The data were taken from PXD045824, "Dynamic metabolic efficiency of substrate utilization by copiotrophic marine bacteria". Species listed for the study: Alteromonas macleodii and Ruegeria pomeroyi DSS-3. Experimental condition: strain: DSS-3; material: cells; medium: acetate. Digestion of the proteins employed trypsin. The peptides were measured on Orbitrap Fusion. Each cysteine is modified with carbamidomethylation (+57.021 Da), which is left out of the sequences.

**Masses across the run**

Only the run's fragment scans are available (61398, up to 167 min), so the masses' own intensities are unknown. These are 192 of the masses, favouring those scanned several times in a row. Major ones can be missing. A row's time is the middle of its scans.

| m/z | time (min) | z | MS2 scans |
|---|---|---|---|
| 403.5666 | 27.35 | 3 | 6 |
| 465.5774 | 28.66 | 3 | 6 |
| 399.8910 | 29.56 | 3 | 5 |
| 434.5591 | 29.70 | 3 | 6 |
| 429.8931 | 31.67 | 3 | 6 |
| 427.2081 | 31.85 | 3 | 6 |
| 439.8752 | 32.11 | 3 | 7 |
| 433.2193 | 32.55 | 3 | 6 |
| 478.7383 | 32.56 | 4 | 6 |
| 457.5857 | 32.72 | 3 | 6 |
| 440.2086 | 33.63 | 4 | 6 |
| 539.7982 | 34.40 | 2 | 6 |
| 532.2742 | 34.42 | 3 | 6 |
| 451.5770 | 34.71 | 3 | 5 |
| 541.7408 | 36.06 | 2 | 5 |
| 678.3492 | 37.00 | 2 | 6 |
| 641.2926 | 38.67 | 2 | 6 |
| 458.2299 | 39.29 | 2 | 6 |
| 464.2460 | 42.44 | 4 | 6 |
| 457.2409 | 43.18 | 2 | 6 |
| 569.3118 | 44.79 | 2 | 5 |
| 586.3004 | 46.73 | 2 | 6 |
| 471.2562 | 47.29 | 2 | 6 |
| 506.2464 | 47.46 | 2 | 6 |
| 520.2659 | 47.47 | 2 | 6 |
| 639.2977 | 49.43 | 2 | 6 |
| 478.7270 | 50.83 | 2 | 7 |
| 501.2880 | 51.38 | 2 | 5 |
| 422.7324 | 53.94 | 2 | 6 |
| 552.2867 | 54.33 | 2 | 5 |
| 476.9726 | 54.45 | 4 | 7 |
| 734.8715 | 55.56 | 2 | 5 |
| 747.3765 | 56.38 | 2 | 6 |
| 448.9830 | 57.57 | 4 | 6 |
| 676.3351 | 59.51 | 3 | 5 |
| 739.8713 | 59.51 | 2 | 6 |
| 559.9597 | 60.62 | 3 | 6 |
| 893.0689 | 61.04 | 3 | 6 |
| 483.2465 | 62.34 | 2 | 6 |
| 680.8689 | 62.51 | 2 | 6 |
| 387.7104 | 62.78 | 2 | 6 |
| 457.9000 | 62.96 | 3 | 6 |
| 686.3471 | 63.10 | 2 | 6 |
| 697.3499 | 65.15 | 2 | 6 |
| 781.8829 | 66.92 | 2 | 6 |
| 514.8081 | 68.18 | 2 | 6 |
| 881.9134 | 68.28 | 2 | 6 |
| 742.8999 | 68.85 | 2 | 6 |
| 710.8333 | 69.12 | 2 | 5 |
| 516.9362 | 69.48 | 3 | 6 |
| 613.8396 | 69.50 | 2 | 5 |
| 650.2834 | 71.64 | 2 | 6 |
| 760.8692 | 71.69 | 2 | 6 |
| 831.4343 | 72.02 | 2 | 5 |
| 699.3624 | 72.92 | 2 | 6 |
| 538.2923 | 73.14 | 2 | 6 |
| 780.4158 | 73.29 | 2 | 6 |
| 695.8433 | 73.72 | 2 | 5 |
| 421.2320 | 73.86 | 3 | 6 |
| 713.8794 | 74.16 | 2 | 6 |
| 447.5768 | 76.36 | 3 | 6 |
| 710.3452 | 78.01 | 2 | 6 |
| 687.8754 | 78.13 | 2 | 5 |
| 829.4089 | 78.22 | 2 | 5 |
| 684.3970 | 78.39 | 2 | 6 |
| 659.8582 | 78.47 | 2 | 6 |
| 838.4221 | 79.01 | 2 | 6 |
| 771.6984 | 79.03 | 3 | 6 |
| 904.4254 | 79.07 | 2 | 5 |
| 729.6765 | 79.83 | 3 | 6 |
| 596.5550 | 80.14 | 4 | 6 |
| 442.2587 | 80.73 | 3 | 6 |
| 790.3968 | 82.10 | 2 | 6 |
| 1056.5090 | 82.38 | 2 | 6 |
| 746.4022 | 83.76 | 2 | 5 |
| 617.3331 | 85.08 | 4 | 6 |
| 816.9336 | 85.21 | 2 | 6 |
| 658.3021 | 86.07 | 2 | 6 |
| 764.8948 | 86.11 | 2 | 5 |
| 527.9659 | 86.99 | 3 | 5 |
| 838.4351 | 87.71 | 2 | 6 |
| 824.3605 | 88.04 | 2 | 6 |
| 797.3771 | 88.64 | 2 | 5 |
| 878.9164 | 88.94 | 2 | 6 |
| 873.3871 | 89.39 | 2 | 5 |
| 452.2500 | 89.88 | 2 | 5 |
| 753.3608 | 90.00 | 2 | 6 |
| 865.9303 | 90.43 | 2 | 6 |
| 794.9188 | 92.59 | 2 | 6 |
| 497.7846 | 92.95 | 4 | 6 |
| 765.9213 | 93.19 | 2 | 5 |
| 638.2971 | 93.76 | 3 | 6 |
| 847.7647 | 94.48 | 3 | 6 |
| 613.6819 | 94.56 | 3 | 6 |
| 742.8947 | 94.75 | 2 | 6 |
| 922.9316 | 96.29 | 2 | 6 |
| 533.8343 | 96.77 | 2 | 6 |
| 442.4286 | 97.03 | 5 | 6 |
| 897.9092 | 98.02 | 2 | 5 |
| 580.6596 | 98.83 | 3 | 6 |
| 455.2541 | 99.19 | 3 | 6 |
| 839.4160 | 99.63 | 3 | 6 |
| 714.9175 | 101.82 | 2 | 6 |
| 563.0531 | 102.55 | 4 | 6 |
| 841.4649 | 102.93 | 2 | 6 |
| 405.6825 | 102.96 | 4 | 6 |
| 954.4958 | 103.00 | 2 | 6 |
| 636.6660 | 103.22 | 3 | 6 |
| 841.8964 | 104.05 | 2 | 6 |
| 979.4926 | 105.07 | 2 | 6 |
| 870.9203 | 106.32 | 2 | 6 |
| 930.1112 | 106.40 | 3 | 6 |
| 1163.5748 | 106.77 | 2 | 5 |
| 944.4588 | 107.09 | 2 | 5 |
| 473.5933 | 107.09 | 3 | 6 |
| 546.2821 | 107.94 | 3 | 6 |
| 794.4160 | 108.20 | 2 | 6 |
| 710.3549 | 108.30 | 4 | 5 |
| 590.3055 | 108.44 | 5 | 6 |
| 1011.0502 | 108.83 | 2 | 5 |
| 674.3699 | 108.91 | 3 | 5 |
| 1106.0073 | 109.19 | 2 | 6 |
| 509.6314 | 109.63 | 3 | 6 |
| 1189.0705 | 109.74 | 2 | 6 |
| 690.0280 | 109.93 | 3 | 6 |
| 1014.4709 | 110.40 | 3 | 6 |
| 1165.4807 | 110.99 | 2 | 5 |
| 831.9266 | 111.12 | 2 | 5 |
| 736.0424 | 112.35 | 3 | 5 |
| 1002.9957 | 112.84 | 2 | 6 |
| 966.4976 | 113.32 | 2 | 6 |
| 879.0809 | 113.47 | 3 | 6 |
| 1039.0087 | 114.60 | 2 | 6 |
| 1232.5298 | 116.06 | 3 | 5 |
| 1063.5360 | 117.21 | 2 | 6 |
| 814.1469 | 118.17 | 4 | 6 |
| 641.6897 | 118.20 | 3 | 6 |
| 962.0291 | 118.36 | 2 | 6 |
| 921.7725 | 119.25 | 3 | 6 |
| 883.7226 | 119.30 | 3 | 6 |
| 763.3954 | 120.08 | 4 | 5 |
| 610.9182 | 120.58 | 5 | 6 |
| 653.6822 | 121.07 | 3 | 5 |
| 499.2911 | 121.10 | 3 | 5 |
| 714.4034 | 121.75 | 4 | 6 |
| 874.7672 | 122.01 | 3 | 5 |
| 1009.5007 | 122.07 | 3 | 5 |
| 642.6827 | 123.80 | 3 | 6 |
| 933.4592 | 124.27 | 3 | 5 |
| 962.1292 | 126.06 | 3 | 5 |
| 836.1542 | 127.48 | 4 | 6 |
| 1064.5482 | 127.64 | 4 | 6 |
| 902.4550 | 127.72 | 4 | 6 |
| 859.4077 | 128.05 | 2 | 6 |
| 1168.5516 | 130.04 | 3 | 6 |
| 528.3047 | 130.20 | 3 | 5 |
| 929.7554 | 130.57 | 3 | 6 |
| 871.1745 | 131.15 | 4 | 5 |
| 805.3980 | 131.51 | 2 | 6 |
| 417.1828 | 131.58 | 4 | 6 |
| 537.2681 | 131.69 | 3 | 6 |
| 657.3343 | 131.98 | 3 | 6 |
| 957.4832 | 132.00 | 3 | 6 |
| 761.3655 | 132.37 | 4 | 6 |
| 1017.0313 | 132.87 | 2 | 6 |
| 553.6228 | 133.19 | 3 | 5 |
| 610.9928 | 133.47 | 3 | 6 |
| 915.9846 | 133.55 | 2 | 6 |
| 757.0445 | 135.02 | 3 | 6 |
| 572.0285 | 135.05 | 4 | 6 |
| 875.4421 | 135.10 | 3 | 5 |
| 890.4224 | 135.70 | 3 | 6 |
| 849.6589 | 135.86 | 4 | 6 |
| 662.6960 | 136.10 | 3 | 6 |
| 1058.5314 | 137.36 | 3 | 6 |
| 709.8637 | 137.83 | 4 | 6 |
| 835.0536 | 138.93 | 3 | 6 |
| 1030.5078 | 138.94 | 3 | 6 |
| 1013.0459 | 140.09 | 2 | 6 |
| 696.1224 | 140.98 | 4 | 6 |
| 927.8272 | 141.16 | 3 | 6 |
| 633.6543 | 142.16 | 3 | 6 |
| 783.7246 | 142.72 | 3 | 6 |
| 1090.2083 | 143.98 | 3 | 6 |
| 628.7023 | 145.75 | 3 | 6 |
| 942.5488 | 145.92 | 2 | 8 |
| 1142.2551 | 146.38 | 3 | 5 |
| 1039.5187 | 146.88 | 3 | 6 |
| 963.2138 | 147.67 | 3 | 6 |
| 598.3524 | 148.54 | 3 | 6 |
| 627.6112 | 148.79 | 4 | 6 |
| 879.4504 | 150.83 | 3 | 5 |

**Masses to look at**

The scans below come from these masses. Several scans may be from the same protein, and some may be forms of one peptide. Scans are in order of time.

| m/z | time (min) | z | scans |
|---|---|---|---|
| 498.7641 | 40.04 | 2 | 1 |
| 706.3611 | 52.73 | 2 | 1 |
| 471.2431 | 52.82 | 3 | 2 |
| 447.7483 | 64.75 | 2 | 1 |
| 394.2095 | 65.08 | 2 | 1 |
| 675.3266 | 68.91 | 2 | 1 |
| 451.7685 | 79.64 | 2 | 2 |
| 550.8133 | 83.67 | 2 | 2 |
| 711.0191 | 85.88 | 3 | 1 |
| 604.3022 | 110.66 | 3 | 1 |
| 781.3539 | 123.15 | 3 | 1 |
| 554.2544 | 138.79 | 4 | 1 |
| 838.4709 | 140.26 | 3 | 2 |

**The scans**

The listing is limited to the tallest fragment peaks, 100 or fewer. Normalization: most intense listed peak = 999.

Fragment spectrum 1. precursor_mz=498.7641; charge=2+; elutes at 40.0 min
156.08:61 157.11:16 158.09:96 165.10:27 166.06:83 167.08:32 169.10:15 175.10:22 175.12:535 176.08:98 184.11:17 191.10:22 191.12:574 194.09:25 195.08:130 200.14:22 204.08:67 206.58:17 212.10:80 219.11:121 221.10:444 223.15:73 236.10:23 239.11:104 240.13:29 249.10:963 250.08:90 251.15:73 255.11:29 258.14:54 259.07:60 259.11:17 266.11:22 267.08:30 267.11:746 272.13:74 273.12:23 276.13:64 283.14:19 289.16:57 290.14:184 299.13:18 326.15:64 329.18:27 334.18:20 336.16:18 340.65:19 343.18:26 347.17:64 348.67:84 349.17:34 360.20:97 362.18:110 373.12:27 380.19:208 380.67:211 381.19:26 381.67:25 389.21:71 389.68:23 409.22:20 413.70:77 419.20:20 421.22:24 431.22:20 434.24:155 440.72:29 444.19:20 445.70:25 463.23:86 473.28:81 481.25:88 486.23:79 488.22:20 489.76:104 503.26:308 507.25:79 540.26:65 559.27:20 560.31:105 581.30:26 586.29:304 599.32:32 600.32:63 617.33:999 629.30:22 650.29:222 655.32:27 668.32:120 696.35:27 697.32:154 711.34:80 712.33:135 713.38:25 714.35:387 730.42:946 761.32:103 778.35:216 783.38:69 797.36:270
Assigned peaks: 157.11 -> y1-H2O, 158.09 -> y1-NH3, 175.12 -> y1, 219.11 -> b4++, 223.15 -> int(HL-CO), 239.11 -> a2, 240.13 -> int(LGS-H2O), 249.10 -> b2-H2O, 251.15 -> int(HL), 258.14 -> int(LGS), 267.11 -> b2, 272.13 -> y2-NH3, 289.16 -> y2, 329.18 -> int(GSIA), 343.18 -> y3-NH3, 360.20 -> y3, 362.18 -> b3-H2O, 380.19 -> b3, 419.20 -> b4-H2O, 434.24 -> y8++, 473.28 -> y4, 489.76 -> p-H2O++, 560.31 -> y5, 599.32 -> y6-H2O, 617.33 -> y6, 730.42 -> y7
Likeliest peptide: EHLGSIANR
P(correct): 99%
Likely also present: AFQM[Oxidation]NVDR [z=2] - 290.14 -> y2, 347.17 -> b3, 389.21 -> y3, 503.26 -> y4, 650.29 -> y5, 778.35 -> y6

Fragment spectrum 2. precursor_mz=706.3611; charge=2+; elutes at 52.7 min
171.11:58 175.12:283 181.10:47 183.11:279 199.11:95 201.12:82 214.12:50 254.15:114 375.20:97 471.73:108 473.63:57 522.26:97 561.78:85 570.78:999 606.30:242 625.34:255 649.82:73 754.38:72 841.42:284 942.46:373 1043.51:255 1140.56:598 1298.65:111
Assigned peaks: 171.11 -> int(PT-CO), 175.12 -> y1, 181.10 -> int(PT-H2O), 183.11 -> b2-H2O, 199.11 -> int(PT), 201.12 -> b2, 254.15 -> b3-H2O, 375.20 -> y3, 471.73 -> y8++, 522.26 -> y9++, 561.78 -> y10-H2O++, 570.78 -> y10++, 606.30 -> y11++, 625.34 -> y5, 649.82 -> y12++, 754.38 -> y6, 841.42 -> y7, 942.46 -> y8, 1043.51 -> y9, 1140.56 -> y10
Likeliest peptide: ISAPTTSEHLAER
P(correct): 99%

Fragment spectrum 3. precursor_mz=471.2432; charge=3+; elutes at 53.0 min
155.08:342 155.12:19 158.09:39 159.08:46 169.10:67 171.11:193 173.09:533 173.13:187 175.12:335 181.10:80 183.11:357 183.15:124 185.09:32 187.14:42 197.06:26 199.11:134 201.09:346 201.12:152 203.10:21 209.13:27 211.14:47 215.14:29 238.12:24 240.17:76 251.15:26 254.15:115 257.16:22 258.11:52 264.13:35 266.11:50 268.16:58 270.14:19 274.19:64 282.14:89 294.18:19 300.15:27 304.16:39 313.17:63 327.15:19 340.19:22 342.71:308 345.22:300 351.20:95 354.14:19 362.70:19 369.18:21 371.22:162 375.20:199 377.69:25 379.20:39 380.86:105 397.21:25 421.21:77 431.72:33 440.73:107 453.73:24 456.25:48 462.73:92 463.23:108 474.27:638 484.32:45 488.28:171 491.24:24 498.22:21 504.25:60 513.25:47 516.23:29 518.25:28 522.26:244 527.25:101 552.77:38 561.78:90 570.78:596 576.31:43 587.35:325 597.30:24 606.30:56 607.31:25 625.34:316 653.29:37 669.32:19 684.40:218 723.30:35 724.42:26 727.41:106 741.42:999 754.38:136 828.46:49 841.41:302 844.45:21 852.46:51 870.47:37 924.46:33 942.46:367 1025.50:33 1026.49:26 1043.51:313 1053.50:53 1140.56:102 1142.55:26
Same neutral mass as scan 2, at another charge and at about the same time. Recurring here: that scan's y6, y7, y8, y9, y9++, y10, y10++ and y11++.
Assigned peaks: 158.09 -> y1-NH3, 159.08 -> int(SA), 169.10 -> int(AP), 171.11 -> int(PT-CO), 173.09 -> int(AE-CO), 173.13 -> a2, 175.12 -> y1, 181.10 -> int(PT-H2O), 183.11 -> b2-H2O, 185.09 -> int(TT-H2O), 199.11 -> int(PT), 201.09 -> int(AE), 201.12 -> b2, 203.10 -> int(TT), 251.15 -> int(HL), 254.15 -> b3-H2O, 270.14 -> int(APT), 282.14 -> int(PTT-H2O), 300.15 -> int(PTT), 304.16 -> y2, 313.17 -> y5++, 351.20 -> b4-H2O, 354.14 -> int(SEH), 369.18 -> y6-NH3++, 375.20 -> y3, 377.69 -> y6++, 380.86 -> y10+++, 421.21 -> y7++, 463.23 -> y8-NH3++, 488.28 -> y4, 513.25 -> y9-H2O++, 516.23 -> int(PTTSE), 522.26 -> y9++, 561.78 -> y10-H2O++, 570.78 -> y10++, 597.30 -> y11-H2O++, 606.30 -> y11++, 625.34 -> y5, 653.29 -> int(PTTSEH), 754.38 -> y6, 841.41 -> y7, 942.46 -> y8, 1025.50 -> y9-H2O, 1026.49 -> y9-NH3, 1043.51 -> y9, 1140.56 -> y10
Likeliest peptide: ISAPTTSEHLAER
P(correct): 99%

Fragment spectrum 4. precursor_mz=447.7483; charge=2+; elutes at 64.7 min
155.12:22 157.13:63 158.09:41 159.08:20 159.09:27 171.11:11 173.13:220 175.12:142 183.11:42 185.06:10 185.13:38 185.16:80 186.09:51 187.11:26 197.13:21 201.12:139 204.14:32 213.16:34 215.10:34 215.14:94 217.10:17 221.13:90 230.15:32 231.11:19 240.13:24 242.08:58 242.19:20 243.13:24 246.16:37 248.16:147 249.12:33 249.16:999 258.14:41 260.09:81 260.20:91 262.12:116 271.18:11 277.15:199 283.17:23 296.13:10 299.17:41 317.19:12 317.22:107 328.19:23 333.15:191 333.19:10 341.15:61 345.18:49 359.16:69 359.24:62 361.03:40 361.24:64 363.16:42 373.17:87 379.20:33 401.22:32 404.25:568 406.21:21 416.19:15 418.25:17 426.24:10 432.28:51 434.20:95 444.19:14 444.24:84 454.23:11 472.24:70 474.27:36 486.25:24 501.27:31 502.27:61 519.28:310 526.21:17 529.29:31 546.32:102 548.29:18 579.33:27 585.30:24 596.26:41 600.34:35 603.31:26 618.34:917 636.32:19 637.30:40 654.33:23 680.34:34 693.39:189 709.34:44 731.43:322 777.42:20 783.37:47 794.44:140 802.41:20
Assigned peaks: 171.11 -> int(GL), 185.16 -> int(LV-CO), 187.11 -> int(VD-CO), 213.16 -> int(LV), 215.10 -> int(VD), 240.13 -> int(SGL-H2O), 242.08 -> int(DSG-H2O), 242.19 -> y2-H2O, 249.16 -> a2, 258.14 -> int(SGL), 260.09 -> int(DSG), 260.20 -> y2, 277.15 -> b2, 317.22 -> y3, 328.19 -> int(LVD), 359.16 -> int(VDSG), 373.17 -> int(DSGL), 404.25 -> y4, 501.27 -> y5-H2O, 519.28 -> y5, 600.34 -> y6-H2O, 618.34 -> y6, 731.43 -> y7
Likeliest peptide: YLVDSGLK
P(correct): 99%

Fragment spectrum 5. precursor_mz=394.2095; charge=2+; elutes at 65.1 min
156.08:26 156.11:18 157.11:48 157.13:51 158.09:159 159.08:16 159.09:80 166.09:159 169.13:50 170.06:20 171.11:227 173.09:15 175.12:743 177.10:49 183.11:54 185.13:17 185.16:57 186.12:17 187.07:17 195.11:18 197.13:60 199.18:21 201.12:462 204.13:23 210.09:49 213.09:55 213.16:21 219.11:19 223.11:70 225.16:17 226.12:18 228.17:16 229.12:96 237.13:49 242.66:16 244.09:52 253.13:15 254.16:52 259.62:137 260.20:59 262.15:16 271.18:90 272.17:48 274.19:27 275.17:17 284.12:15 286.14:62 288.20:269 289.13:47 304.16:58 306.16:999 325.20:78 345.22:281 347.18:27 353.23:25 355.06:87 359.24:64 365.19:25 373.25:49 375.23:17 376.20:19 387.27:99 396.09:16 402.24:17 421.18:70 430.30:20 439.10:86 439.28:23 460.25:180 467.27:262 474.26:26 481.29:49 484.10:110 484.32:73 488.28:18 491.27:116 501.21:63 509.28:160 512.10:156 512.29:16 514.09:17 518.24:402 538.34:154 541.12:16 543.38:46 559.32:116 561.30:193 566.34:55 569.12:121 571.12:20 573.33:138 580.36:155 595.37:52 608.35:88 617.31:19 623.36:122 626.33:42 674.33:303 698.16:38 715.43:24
Assigned peaks: 157.11 -> y1-H2O, 158.09 -> y1-NH3, 171.11 -> b2, 175.12 -> y1, 259.62 -> y4++, 289.13 -> y2-NH3, 306.16 -> y2, 421.18 -> y3, 501.21 -> y4-NH3, 518.24 -> y4, 617.31 -> y5, 674.33 -> y6
Likeliest peptide: IGVPDMR
P(correct): 99%

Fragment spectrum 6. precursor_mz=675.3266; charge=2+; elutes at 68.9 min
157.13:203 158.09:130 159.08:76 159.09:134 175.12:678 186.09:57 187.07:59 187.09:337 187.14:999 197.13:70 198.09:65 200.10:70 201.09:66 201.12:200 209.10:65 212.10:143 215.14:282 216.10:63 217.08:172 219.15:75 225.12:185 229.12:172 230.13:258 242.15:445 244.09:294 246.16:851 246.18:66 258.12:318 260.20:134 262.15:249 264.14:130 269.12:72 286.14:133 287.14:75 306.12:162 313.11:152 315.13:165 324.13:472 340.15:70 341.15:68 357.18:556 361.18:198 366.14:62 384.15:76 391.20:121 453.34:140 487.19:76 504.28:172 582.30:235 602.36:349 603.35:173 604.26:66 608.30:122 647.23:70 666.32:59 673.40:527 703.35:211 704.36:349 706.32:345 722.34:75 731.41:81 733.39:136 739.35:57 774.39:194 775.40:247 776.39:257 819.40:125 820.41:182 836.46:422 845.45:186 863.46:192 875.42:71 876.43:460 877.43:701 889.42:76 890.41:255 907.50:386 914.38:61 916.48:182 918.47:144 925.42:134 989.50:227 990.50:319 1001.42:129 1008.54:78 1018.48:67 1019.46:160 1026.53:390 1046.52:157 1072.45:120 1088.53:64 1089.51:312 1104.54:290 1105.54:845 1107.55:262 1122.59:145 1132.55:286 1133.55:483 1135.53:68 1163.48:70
Assigned peaks: 159.08 -> a2, 187.07 -> b2, 260.20 -> y2, 306.12 -> b3-H2O, 324.13 -> b3, 487.19 -> b4, 582.30 -> y10++, 647.23 -> b5, 666.32 -> p-H2O++, 845.45 -> y8-H2O, 863.46 -> y8, 914.38 -> b8-H2O, 1001.42 -> b9-H2O, 1026.53 -> y9, 1072.45 -> b10-H2O
Likeliest peptide: DAHYCLTASALK
P(correct): 90%

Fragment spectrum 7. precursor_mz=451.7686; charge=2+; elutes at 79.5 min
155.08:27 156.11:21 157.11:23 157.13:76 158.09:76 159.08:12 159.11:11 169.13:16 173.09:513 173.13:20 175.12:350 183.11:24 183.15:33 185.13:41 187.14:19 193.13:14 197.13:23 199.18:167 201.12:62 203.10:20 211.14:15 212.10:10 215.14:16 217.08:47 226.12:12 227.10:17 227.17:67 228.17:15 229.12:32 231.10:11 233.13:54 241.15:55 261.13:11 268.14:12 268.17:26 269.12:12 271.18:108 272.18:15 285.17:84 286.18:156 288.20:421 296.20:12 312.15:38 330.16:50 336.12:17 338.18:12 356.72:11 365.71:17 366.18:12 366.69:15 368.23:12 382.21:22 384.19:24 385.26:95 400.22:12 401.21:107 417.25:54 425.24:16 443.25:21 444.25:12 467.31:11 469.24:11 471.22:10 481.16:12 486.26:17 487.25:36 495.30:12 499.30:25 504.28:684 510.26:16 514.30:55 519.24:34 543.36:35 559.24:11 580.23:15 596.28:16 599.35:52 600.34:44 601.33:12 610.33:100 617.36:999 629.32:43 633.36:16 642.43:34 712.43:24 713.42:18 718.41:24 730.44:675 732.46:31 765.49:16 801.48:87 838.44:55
Assigned peaks: 155.08 -> b2-H2O, 157.11 -> y1-H2O, 157.13 -> int(AI-CO), 158.09 -> y1-NH3, 173.09 -> b2, 175.12 -> y1, 183.11 -> int(LS-H2O), 185.13 -> int(AI), 199.18 -> int(IL-CO), 201.12 -> int(LS), 217.08 -> int(SE), 227.17 -> int(IL), 268.17 -> b3-H2O, 271.18 -> y2-NH3, 286.18 -> b3, 288.20 -> y2, 312.15 -> int(LSE-H2O), 330.16 -> int(LSE), 356.72 -> y6-H2O++, 400.22 -> y3-NH3, 417.25 -> y3, 443.25 -> p-NH3++, 486.26 -> y4-H2O, 487.25 -> y4-NH3, 504.28 -> y4, 599.35 -> y5-H2O, 600.34 -> y5-NH3, 617.36 -> y5, 712.43 -> y6-H2O, 713.42 -> y6-NH3, 730.44 -> y6, 801.48 -> y7
Likeliest peptide: TAILSELR
P(correct): 99%

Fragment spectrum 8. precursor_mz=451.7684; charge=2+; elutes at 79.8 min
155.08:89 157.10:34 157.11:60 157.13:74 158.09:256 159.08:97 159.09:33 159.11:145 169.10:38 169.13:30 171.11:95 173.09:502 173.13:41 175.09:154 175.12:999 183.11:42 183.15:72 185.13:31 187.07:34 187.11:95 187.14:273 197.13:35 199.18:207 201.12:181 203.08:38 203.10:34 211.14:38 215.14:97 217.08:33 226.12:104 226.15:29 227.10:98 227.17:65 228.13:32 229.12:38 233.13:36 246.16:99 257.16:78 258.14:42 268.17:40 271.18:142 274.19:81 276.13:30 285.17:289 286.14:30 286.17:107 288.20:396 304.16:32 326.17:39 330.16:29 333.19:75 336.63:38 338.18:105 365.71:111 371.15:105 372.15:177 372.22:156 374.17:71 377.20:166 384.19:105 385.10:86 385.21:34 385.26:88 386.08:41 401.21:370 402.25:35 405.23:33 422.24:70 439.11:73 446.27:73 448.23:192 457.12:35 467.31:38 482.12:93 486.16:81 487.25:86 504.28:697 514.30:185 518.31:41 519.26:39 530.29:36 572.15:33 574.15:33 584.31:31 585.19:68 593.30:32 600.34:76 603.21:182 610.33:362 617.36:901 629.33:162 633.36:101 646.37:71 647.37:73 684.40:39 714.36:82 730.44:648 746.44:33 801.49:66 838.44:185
Same precursor as scan 7 and at about the same time. Recurring here: scan 7's b2, b3, y1, y2, y4, y5, y6 and y7.
Assigned peaks: 155.08 -> b2-H2O, 157.11 -> y1-H2O, 157.13 -> int(AI-CO), 158.09 -> y1-NH3, 173.09 -> b2, 173.13 -> int(LS-CO), 175.12 -> y1, 183.11 -> int(LS-H2O), 185.13 -> int(AI), 199.18 -> int(IL-CO), 201.12 -> int(LS), 217.08 -> int(SE), 227.17 -> int(IL), 268.17 -> b3-H2O, 271.18 -> y2-NH3, 286.17 -> b3, 288.20 -> y2, 330.16 -> int(LSE), 487.25 -> y4-NH3, 504.28 -> y4, 600.34 -> y5-NH3, 617.36 -> y5, 730.44 -> y6, 801.49 -> y7
Likeliest peptide: TAILSELR
P(correct): 99%

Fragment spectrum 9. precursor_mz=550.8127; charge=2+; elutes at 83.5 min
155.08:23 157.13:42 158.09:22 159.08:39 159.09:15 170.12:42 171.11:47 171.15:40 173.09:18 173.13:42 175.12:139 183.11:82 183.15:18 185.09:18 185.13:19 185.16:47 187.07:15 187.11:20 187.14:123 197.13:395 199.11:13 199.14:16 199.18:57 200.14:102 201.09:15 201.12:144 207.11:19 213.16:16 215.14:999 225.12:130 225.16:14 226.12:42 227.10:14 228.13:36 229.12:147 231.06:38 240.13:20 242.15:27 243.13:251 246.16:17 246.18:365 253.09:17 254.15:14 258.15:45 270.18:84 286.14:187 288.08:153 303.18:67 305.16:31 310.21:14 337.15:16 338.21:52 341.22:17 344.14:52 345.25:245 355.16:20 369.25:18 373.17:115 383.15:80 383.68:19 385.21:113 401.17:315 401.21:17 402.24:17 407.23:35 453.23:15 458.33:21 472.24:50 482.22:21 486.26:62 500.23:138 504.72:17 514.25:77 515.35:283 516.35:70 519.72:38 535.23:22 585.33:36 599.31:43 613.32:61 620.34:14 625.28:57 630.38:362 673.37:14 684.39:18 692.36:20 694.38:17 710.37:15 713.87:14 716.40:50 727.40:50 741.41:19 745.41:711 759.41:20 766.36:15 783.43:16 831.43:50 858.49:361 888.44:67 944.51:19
Assigned peaks: 171.11 -> int(GI), 171.15 -> int(VV-CO), 185.16 -> int(IV-CO), 199.14 -> int(VV), 201.12 -> int(LD-CO), 213.16 -> int(IV), 215.14 -> a2, 225.12 -> b2-H2O, 229.12 -> int(LD), 231.06 -> int(DD), 243.13 -> b2, 246.18 -> y2, 270.18 -> int(GIV), 286.14 -> int(DGI), 288.08 -> int(DDG), 338.21 -> b3-H2O, 344.14 -> int(LDD), 345.25 -> y3, 369.25 -> int(GIVV), 385.21 -> int(DGIV), 401.17 -> int(LDDG), 453.23 -> b4-H2O, 458.33 -> y4, 515.35 -> y5, 625.28 -> b6-H2O, 630.38 -> y6, 727.40 -> y7-H2O, 745.41 -> y7, 858.49 -> y8
Likeliest peptide: ELLDDGIVVK
P(correct): 99%

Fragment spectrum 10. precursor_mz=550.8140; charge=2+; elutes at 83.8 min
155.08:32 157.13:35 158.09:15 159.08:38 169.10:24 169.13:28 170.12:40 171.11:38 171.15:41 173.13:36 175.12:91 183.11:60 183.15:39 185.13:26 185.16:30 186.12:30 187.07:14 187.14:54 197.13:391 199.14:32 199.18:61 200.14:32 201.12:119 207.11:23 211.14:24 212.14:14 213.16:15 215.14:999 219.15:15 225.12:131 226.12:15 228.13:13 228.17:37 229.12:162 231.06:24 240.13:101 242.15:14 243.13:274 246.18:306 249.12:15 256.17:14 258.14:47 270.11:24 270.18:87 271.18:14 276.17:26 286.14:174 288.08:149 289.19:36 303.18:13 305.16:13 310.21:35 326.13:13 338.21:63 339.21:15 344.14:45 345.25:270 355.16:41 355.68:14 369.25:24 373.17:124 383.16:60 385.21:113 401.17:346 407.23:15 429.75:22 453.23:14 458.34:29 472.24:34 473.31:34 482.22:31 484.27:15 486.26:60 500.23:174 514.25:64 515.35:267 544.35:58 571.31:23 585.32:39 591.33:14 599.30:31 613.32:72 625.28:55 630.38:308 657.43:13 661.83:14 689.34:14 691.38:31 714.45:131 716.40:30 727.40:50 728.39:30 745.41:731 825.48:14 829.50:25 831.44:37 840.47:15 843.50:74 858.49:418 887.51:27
The same precursor as scan 9 and at about the same time. Shared peaks include scan 9's b2, y2, y3, y4, y5, y6, y7 and y8.
Assigned peaks: 171.11 -> int(GI), 171.15 -> int(VV-CO), 185.16 -> int(IV-CO), 199.14 -> int(VV), 201.12 -> int(LD-CO), 213.16 -> int(IV), 215.14 -> a2, 225.12 -> b2-H2O, 228.17 -> y2-H2O, 229.12 -> int(LD), 231.06 -> int(DD), 243.13 -> b2, 246.18 -> y2, 270.18 -> int(GIV), 286.14 -> int(DGI), 288.08 -> int(DDG), 338.21 -> b3-H2O, 344.14 -> int(LDD), 345.25 -> y3, 369.25 -> int(GIVV), 385.21 -> int(DGIV), 401.17 -> int(LDDG), 429.75 -> y8++, 453.23 -> b4-H2O, 458.34 -> y4, 515.35 -> y5, 625.28 -> b6-H2O, 630.38 -> y6, 727.40 -> y7-H2O, 745.41 -> y7, 840.47 -> y8-H2O, 858.49 -> y8
Likeliest peptide: ELLDDGIVVK
P(correct): 99%
Likely also present: GTVEGLAALAAK [z=2] - 159.08 -> b2, 258.14 -> b3, 289.19 -> y3, 473.31 -> y5, 657.43 -> y7, 714.45 -> y8

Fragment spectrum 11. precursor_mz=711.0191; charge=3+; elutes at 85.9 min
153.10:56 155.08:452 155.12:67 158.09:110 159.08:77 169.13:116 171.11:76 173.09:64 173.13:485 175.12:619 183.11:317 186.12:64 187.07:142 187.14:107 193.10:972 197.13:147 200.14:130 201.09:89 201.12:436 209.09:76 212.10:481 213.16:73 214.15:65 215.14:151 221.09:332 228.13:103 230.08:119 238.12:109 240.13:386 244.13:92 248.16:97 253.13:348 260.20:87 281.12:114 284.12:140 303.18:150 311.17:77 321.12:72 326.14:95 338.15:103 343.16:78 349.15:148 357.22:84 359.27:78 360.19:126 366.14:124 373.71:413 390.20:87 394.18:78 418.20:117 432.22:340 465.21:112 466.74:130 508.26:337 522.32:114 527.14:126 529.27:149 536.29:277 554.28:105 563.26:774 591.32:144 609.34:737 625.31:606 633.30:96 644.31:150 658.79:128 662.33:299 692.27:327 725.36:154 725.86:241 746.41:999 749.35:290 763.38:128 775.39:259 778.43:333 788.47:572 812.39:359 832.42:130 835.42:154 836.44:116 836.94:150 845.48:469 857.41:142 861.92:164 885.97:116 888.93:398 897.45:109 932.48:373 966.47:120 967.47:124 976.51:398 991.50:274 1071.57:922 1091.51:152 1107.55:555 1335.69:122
Assigned peaks: -
Likeliest peptide: unassigned

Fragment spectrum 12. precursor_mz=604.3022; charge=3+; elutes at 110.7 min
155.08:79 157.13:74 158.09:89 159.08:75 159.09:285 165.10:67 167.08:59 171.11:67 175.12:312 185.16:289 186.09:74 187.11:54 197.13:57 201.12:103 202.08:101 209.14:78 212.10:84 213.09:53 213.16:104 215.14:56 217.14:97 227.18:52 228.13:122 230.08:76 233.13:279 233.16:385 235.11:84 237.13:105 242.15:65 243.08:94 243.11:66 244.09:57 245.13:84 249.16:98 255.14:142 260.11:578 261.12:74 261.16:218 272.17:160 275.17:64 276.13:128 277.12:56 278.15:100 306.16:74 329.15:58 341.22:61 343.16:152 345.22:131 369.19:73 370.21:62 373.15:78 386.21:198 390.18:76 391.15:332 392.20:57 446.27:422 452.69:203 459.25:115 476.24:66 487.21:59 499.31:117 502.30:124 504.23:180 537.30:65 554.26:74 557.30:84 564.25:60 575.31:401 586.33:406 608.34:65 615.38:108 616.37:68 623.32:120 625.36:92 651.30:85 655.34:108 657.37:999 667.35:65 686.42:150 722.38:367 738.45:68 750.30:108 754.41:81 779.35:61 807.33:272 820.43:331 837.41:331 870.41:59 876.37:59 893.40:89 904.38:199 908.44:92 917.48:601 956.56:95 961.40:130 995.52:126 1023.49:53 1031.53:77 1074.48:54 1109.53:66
Assigned peaks: 158.09 -> y1-NH3, 175.12 -> y1, 233.16 -> a2, 261.16 -> b2, 329.15 -> int(NDV), 341.22 -> int(ILN), 343.16 -> int(LND), 345.22 -> y3, 446.27 -> y4, 557.30 -> y5-H2O, 575.31 -> y5, 722.38 -> y6, 837.41 -> y7, 908.44 -> y8, 1109.53 -> y10
Likeliest peptide: FILNDVSNADFETGLR
P(correct): 99%
Likely also present: MQMIFQNPYASLNPR [z=3] - 260.11 -> b2, 272.17 -> y2, 386.21 -> y3, 391.15 -> b3, 504.23 -> b4, 586.33 -> y5, 651.30 -> b5, 657.37 -> y6, 779.35 -> b6, 820.43 -> y7, 893.40 -> b7, 917.48 -> y8, 1031.53 -> y9

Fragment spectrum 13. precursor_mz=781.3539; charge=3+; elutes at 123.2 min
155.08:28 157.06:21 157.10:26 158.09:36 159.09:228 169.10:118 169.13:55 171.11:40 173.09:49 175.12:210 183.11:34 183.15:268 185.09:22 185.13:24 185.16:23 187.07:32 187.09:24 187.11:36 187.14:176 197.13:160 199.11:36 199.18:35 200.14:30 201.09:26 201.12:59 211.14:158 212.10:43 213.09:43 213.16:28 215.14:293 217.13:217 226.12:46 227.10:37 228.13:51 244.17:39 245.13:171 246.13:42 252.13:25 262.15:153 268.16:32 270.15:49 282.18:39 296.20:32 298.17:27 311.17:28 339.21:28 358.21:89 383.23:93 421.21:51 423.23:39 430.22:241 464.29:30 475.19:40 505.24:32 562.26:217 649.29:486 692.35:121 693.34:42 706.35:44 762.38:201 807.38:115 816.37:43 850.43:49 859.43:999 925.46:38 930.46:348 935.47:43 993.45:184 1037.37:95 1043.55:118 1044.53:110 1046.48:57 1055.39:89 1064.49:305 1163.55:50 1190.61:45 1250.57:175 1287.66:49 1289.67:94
Assigned peaks: 157.06 -> b2-H2O, 158.09 -> y1-NH3, 159.09 -> immonium W, 169.10 -> int(AP), 175.12 -> y1, 183.11 -> int(LS-H2O), 183.15 -> int(PL-CO), 185.13 -> int(IA), 187.07 -> int(DA), 201.12 -> int(LS), 211.14 -> int(PL), 217.13 -> int(FP-CO), 245.13 -> int(FP), 262.15 -> y2, 282.18 -> int(IAP), 298.17 -> int(PLS), 358.21 -> int(PFI), 421.21 -> y9-H2O++, 430.22 -> y9++, 475.19 -> b4, 505.24 -> y5, 562.26 -> y6, 649.29 -> y7, 762.38 -> y8, 859.43 -> y9, 930.46 -> y10, 1037.37 -> b9-H2O, 1043.55 -> y11, 1055.39 -> b9, 1190.61 -> y12, 1287.66 -> y13
Likeliest peptide: SSWNSDACFPFIAPLSGGGESR
P(correct): 99%

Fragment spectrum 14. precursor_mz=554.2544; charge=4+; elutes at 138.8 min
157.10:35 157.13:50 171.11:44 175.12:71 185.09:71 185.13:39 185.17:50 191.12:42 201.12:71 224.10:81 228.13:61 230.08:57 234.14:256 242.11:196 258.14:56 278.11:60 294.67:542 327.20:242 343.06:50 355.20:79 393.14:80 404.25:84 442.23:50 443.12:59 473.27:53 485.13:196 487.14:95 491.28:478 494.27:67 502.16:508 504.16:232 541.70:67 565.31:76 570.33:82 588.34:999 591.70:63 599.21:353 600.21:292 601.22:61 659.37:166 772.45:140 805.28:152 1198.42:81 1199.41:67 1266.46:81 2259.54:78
Assigned peaks: 171.11 -> b2, 201.12 -> y2-NH3, 258.14 -> b3, 294.67 -> y6++, 570.33 -> y6-H2O, 588.34 -> y6
Likeliest peptide: GLSMEERMTVCNMSIEAGAK
P(correct): 40%

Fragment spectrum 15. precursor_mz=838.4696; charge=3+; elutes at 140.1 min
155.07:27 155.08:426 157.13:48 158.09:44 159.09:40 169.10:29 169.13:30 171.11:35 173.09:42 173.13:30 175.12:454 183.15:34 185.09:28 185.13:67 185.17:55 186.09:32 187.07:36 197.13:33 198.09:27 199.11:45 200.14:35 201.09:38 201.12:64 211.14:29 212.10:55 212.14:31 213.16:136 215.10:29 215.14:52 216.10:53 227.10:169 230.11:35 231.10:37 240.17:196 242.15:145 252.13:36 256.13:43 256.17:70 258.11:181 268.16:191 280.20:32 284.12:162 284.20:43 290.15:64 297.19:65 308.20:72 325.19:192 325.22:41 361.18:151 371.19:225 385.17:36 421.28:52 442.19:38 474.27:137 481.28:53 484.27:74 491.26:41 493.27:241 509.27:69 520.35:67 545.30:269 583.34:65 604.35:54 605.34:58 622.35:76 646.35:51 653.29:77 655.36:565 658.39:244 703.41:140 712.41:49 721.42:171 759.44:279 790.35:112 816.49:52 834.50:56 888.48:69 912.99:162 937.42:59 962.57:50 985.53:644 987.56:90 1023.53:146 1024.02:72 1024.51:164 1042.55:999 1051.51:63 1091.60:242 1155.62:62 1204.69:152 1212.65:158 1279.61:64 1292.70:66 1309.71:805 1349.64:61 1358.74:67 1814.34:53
Assigned peaks: 155.08 -> int(GP), 157.13 -> int(LA-CO), 158.09 -> y1-NH3, 171.11 -> int(GI), 175.12 -> y1, 183.15 -> int(PI-CO), 185.13 -> int(LA), 185.17 -> int(LV-CO), 187.07 -> int(AD), 197.13 -> int(TL-H2O), 199.11 -> int(PE-CO), 211.14 -> int(PI), 213.16 -> int(LV), 215.14 -> int(TL), 227.10 -> int(PE), 230.11 -> int(QE-CO), 231.10 -> int(ET), 242.15 -> int(LQ), 252.13 -> int(GPP), 256.17 -> int(ALA), 258.11 -> int(QE), 268.16 -> int(LPG), 284.12 -> int(GPE), 290.15 -> y2, 308.20 -> int(PPI), 325.19 -> int(PGIG), 361.18 -> y3, 371.19 -> int(LQE), 385.17 -> int(GPET), 421.28 -> int(PPIL), 474.27 -> y4, 481.28 -> a6, 484.27 -> y9-H2O++, 491.26 -> b6-H2O, 493.27 -> y9++, 509.27 -> b6, 520.35 -> int(PPILV), 545.30 -> y5, 604.35 -> b7-H2O, 622.35 -> b7, 646.35 -> y13-H2O++, 655.36 -> y13++, 658.39 -> y6, 703.41 -> b8-H2O, 721.42 -> b8, 759.44 -> y7, 816.49 -> b9-H2O, 834.50 -> b9, 888.48 -> y8, 962.57 -> b10, 985.53 -> y9, 1042.55 -> y10, 1091.60 -> b11, 1155.62 -> y11, 1204.69 -> b12, 1212.65 -> y12, 1292.70 -> y13-NH3, 1309.71 -> y13
Likeliest peptide: GSGPPILVLQELPGIGPETLALADR
P(correct): 99%

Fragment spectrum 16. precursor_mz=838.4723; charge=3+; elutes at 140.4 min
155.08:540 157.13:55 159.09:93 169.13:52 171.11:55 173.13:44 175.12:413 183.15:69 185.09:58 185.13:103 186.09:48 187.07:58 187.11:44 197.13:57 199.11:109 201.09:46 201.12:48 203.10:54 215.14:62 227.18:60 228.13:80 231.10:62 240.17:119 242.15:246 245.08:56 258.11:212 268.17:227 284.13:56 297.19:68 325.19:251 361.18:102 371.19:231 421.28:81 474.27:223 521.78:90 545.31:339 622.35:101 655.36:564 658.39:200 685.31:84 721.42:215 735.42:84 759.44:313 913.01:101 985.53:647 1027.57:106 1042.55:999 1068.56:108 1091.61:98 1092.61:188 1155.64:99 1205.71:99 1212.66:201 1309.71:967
Same precursor as scan 15 and at about the same time. Recurring here: scan 15's y6, y7, y9, y10, y11, y12, y13 and y13++.
Assigned peaks: 155.08 -> int(GP), 157.13 -> int(LA-CO), 171.11 -> int(GI), 175.12 -> y1, 185.13 -> int(LA), 187.07 -> int(AD), 197.13 -> int(TL-H2O), 203.10 -> int(ET-CO), 215.14 -> int(TL), 227.18 -> int(IL), 228.13 -> int(GIG), 231.10 -> int(ET), 242.15 -> int(LQ), 258.11 -> int(QE), 268.17 -> int(LPG), 284.13 -> int(GPE), 325.19 -> int(PGIG), 361.18 -> y3, 371.19 -> int(LQE), 421.28 -> int(PPIL), 474.27 -> y4, 521.78 -> y10++, 545.31 -> y5, 622.35 -> b7, 655.36 -> y13++, 658.39 -> y6, 721.42 -> b8, 759.44 -> y7, 985.53 -> y9, 1042.55 -> y10, 1091.61 -> b11, 1155.64 -> y11, 1212.66 -> y12, 1309.71 -> y13
Likeliest peptide: GSGPPILVLQELPGIGPETLALADR
P(correct): 99%

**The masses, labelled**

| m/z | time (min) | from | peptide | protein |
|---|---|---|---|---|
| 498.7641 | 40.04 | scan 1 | EHLGSIANR | Uncharacterized protein (Q5LUK8) |
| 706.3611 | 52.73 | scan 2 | ISAPTTSEHLAER | Uncharacterized protein (Q5LUK8) |
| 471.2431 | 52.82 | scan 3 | ISAPTTSEHLAER | Uncharacterized protein (Q5LUK8) |
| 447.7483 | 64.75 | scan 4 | YLVDSGLK | Uncharacterized protein (Q5LUK8) |
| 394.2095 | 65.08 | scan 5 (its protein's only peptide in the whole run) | IGVPDMR | xerC (rests on one peptide) |
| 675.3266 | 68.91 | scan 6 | DAHYCLTASALK | Uncharacterized protein (Q5LUK8) |
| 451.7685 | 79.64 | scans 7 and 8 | TAILSELR | Uncharacterized protein (Q5LUK8) |
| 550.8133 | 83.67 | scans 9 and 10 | ELLDDGIVVK | Uncharacterized protein (Q5LUK8) |
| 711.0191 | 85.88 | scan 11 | no label | - |
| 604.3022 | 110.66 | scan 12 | FILNDVSNADFETGLR | Uncharacterized protein (Q5LUK8) |
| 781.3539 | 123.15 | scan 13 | SSWNSDACFPFIAPLSGGGESR | Dienelactone hydrolase family protein (A0A850LM02) |
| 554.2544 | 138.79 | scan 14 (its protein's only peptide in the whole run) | GLSMEERMTVCNMSIEAGAK (only a guess) | leuC, if the peptide is right (rests on one peptide) |
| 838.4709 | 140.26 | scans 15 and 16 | GSGPPILVLQELPGIGPETLALADR | Dienelactone hydrolase family protein (A0A850LM02) |

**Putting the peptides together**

- Scans 1, 2, 3, 4, 6, 7, 8, 9, 10 and 12: 7 peptides of Uncharacterized protein (SPO1046, Q5LUK8). These scans cover residues 10-17, 59-84, 120-128, 155-175 and 207-218 of its 242 residues.
- Scans 13, 15 and 16: 2 peptides of Dienelactone hydrolase family protein (HW564_19440, A0A850LM02). These scans cover residues 2-23 and 30-54 of its 242 residues.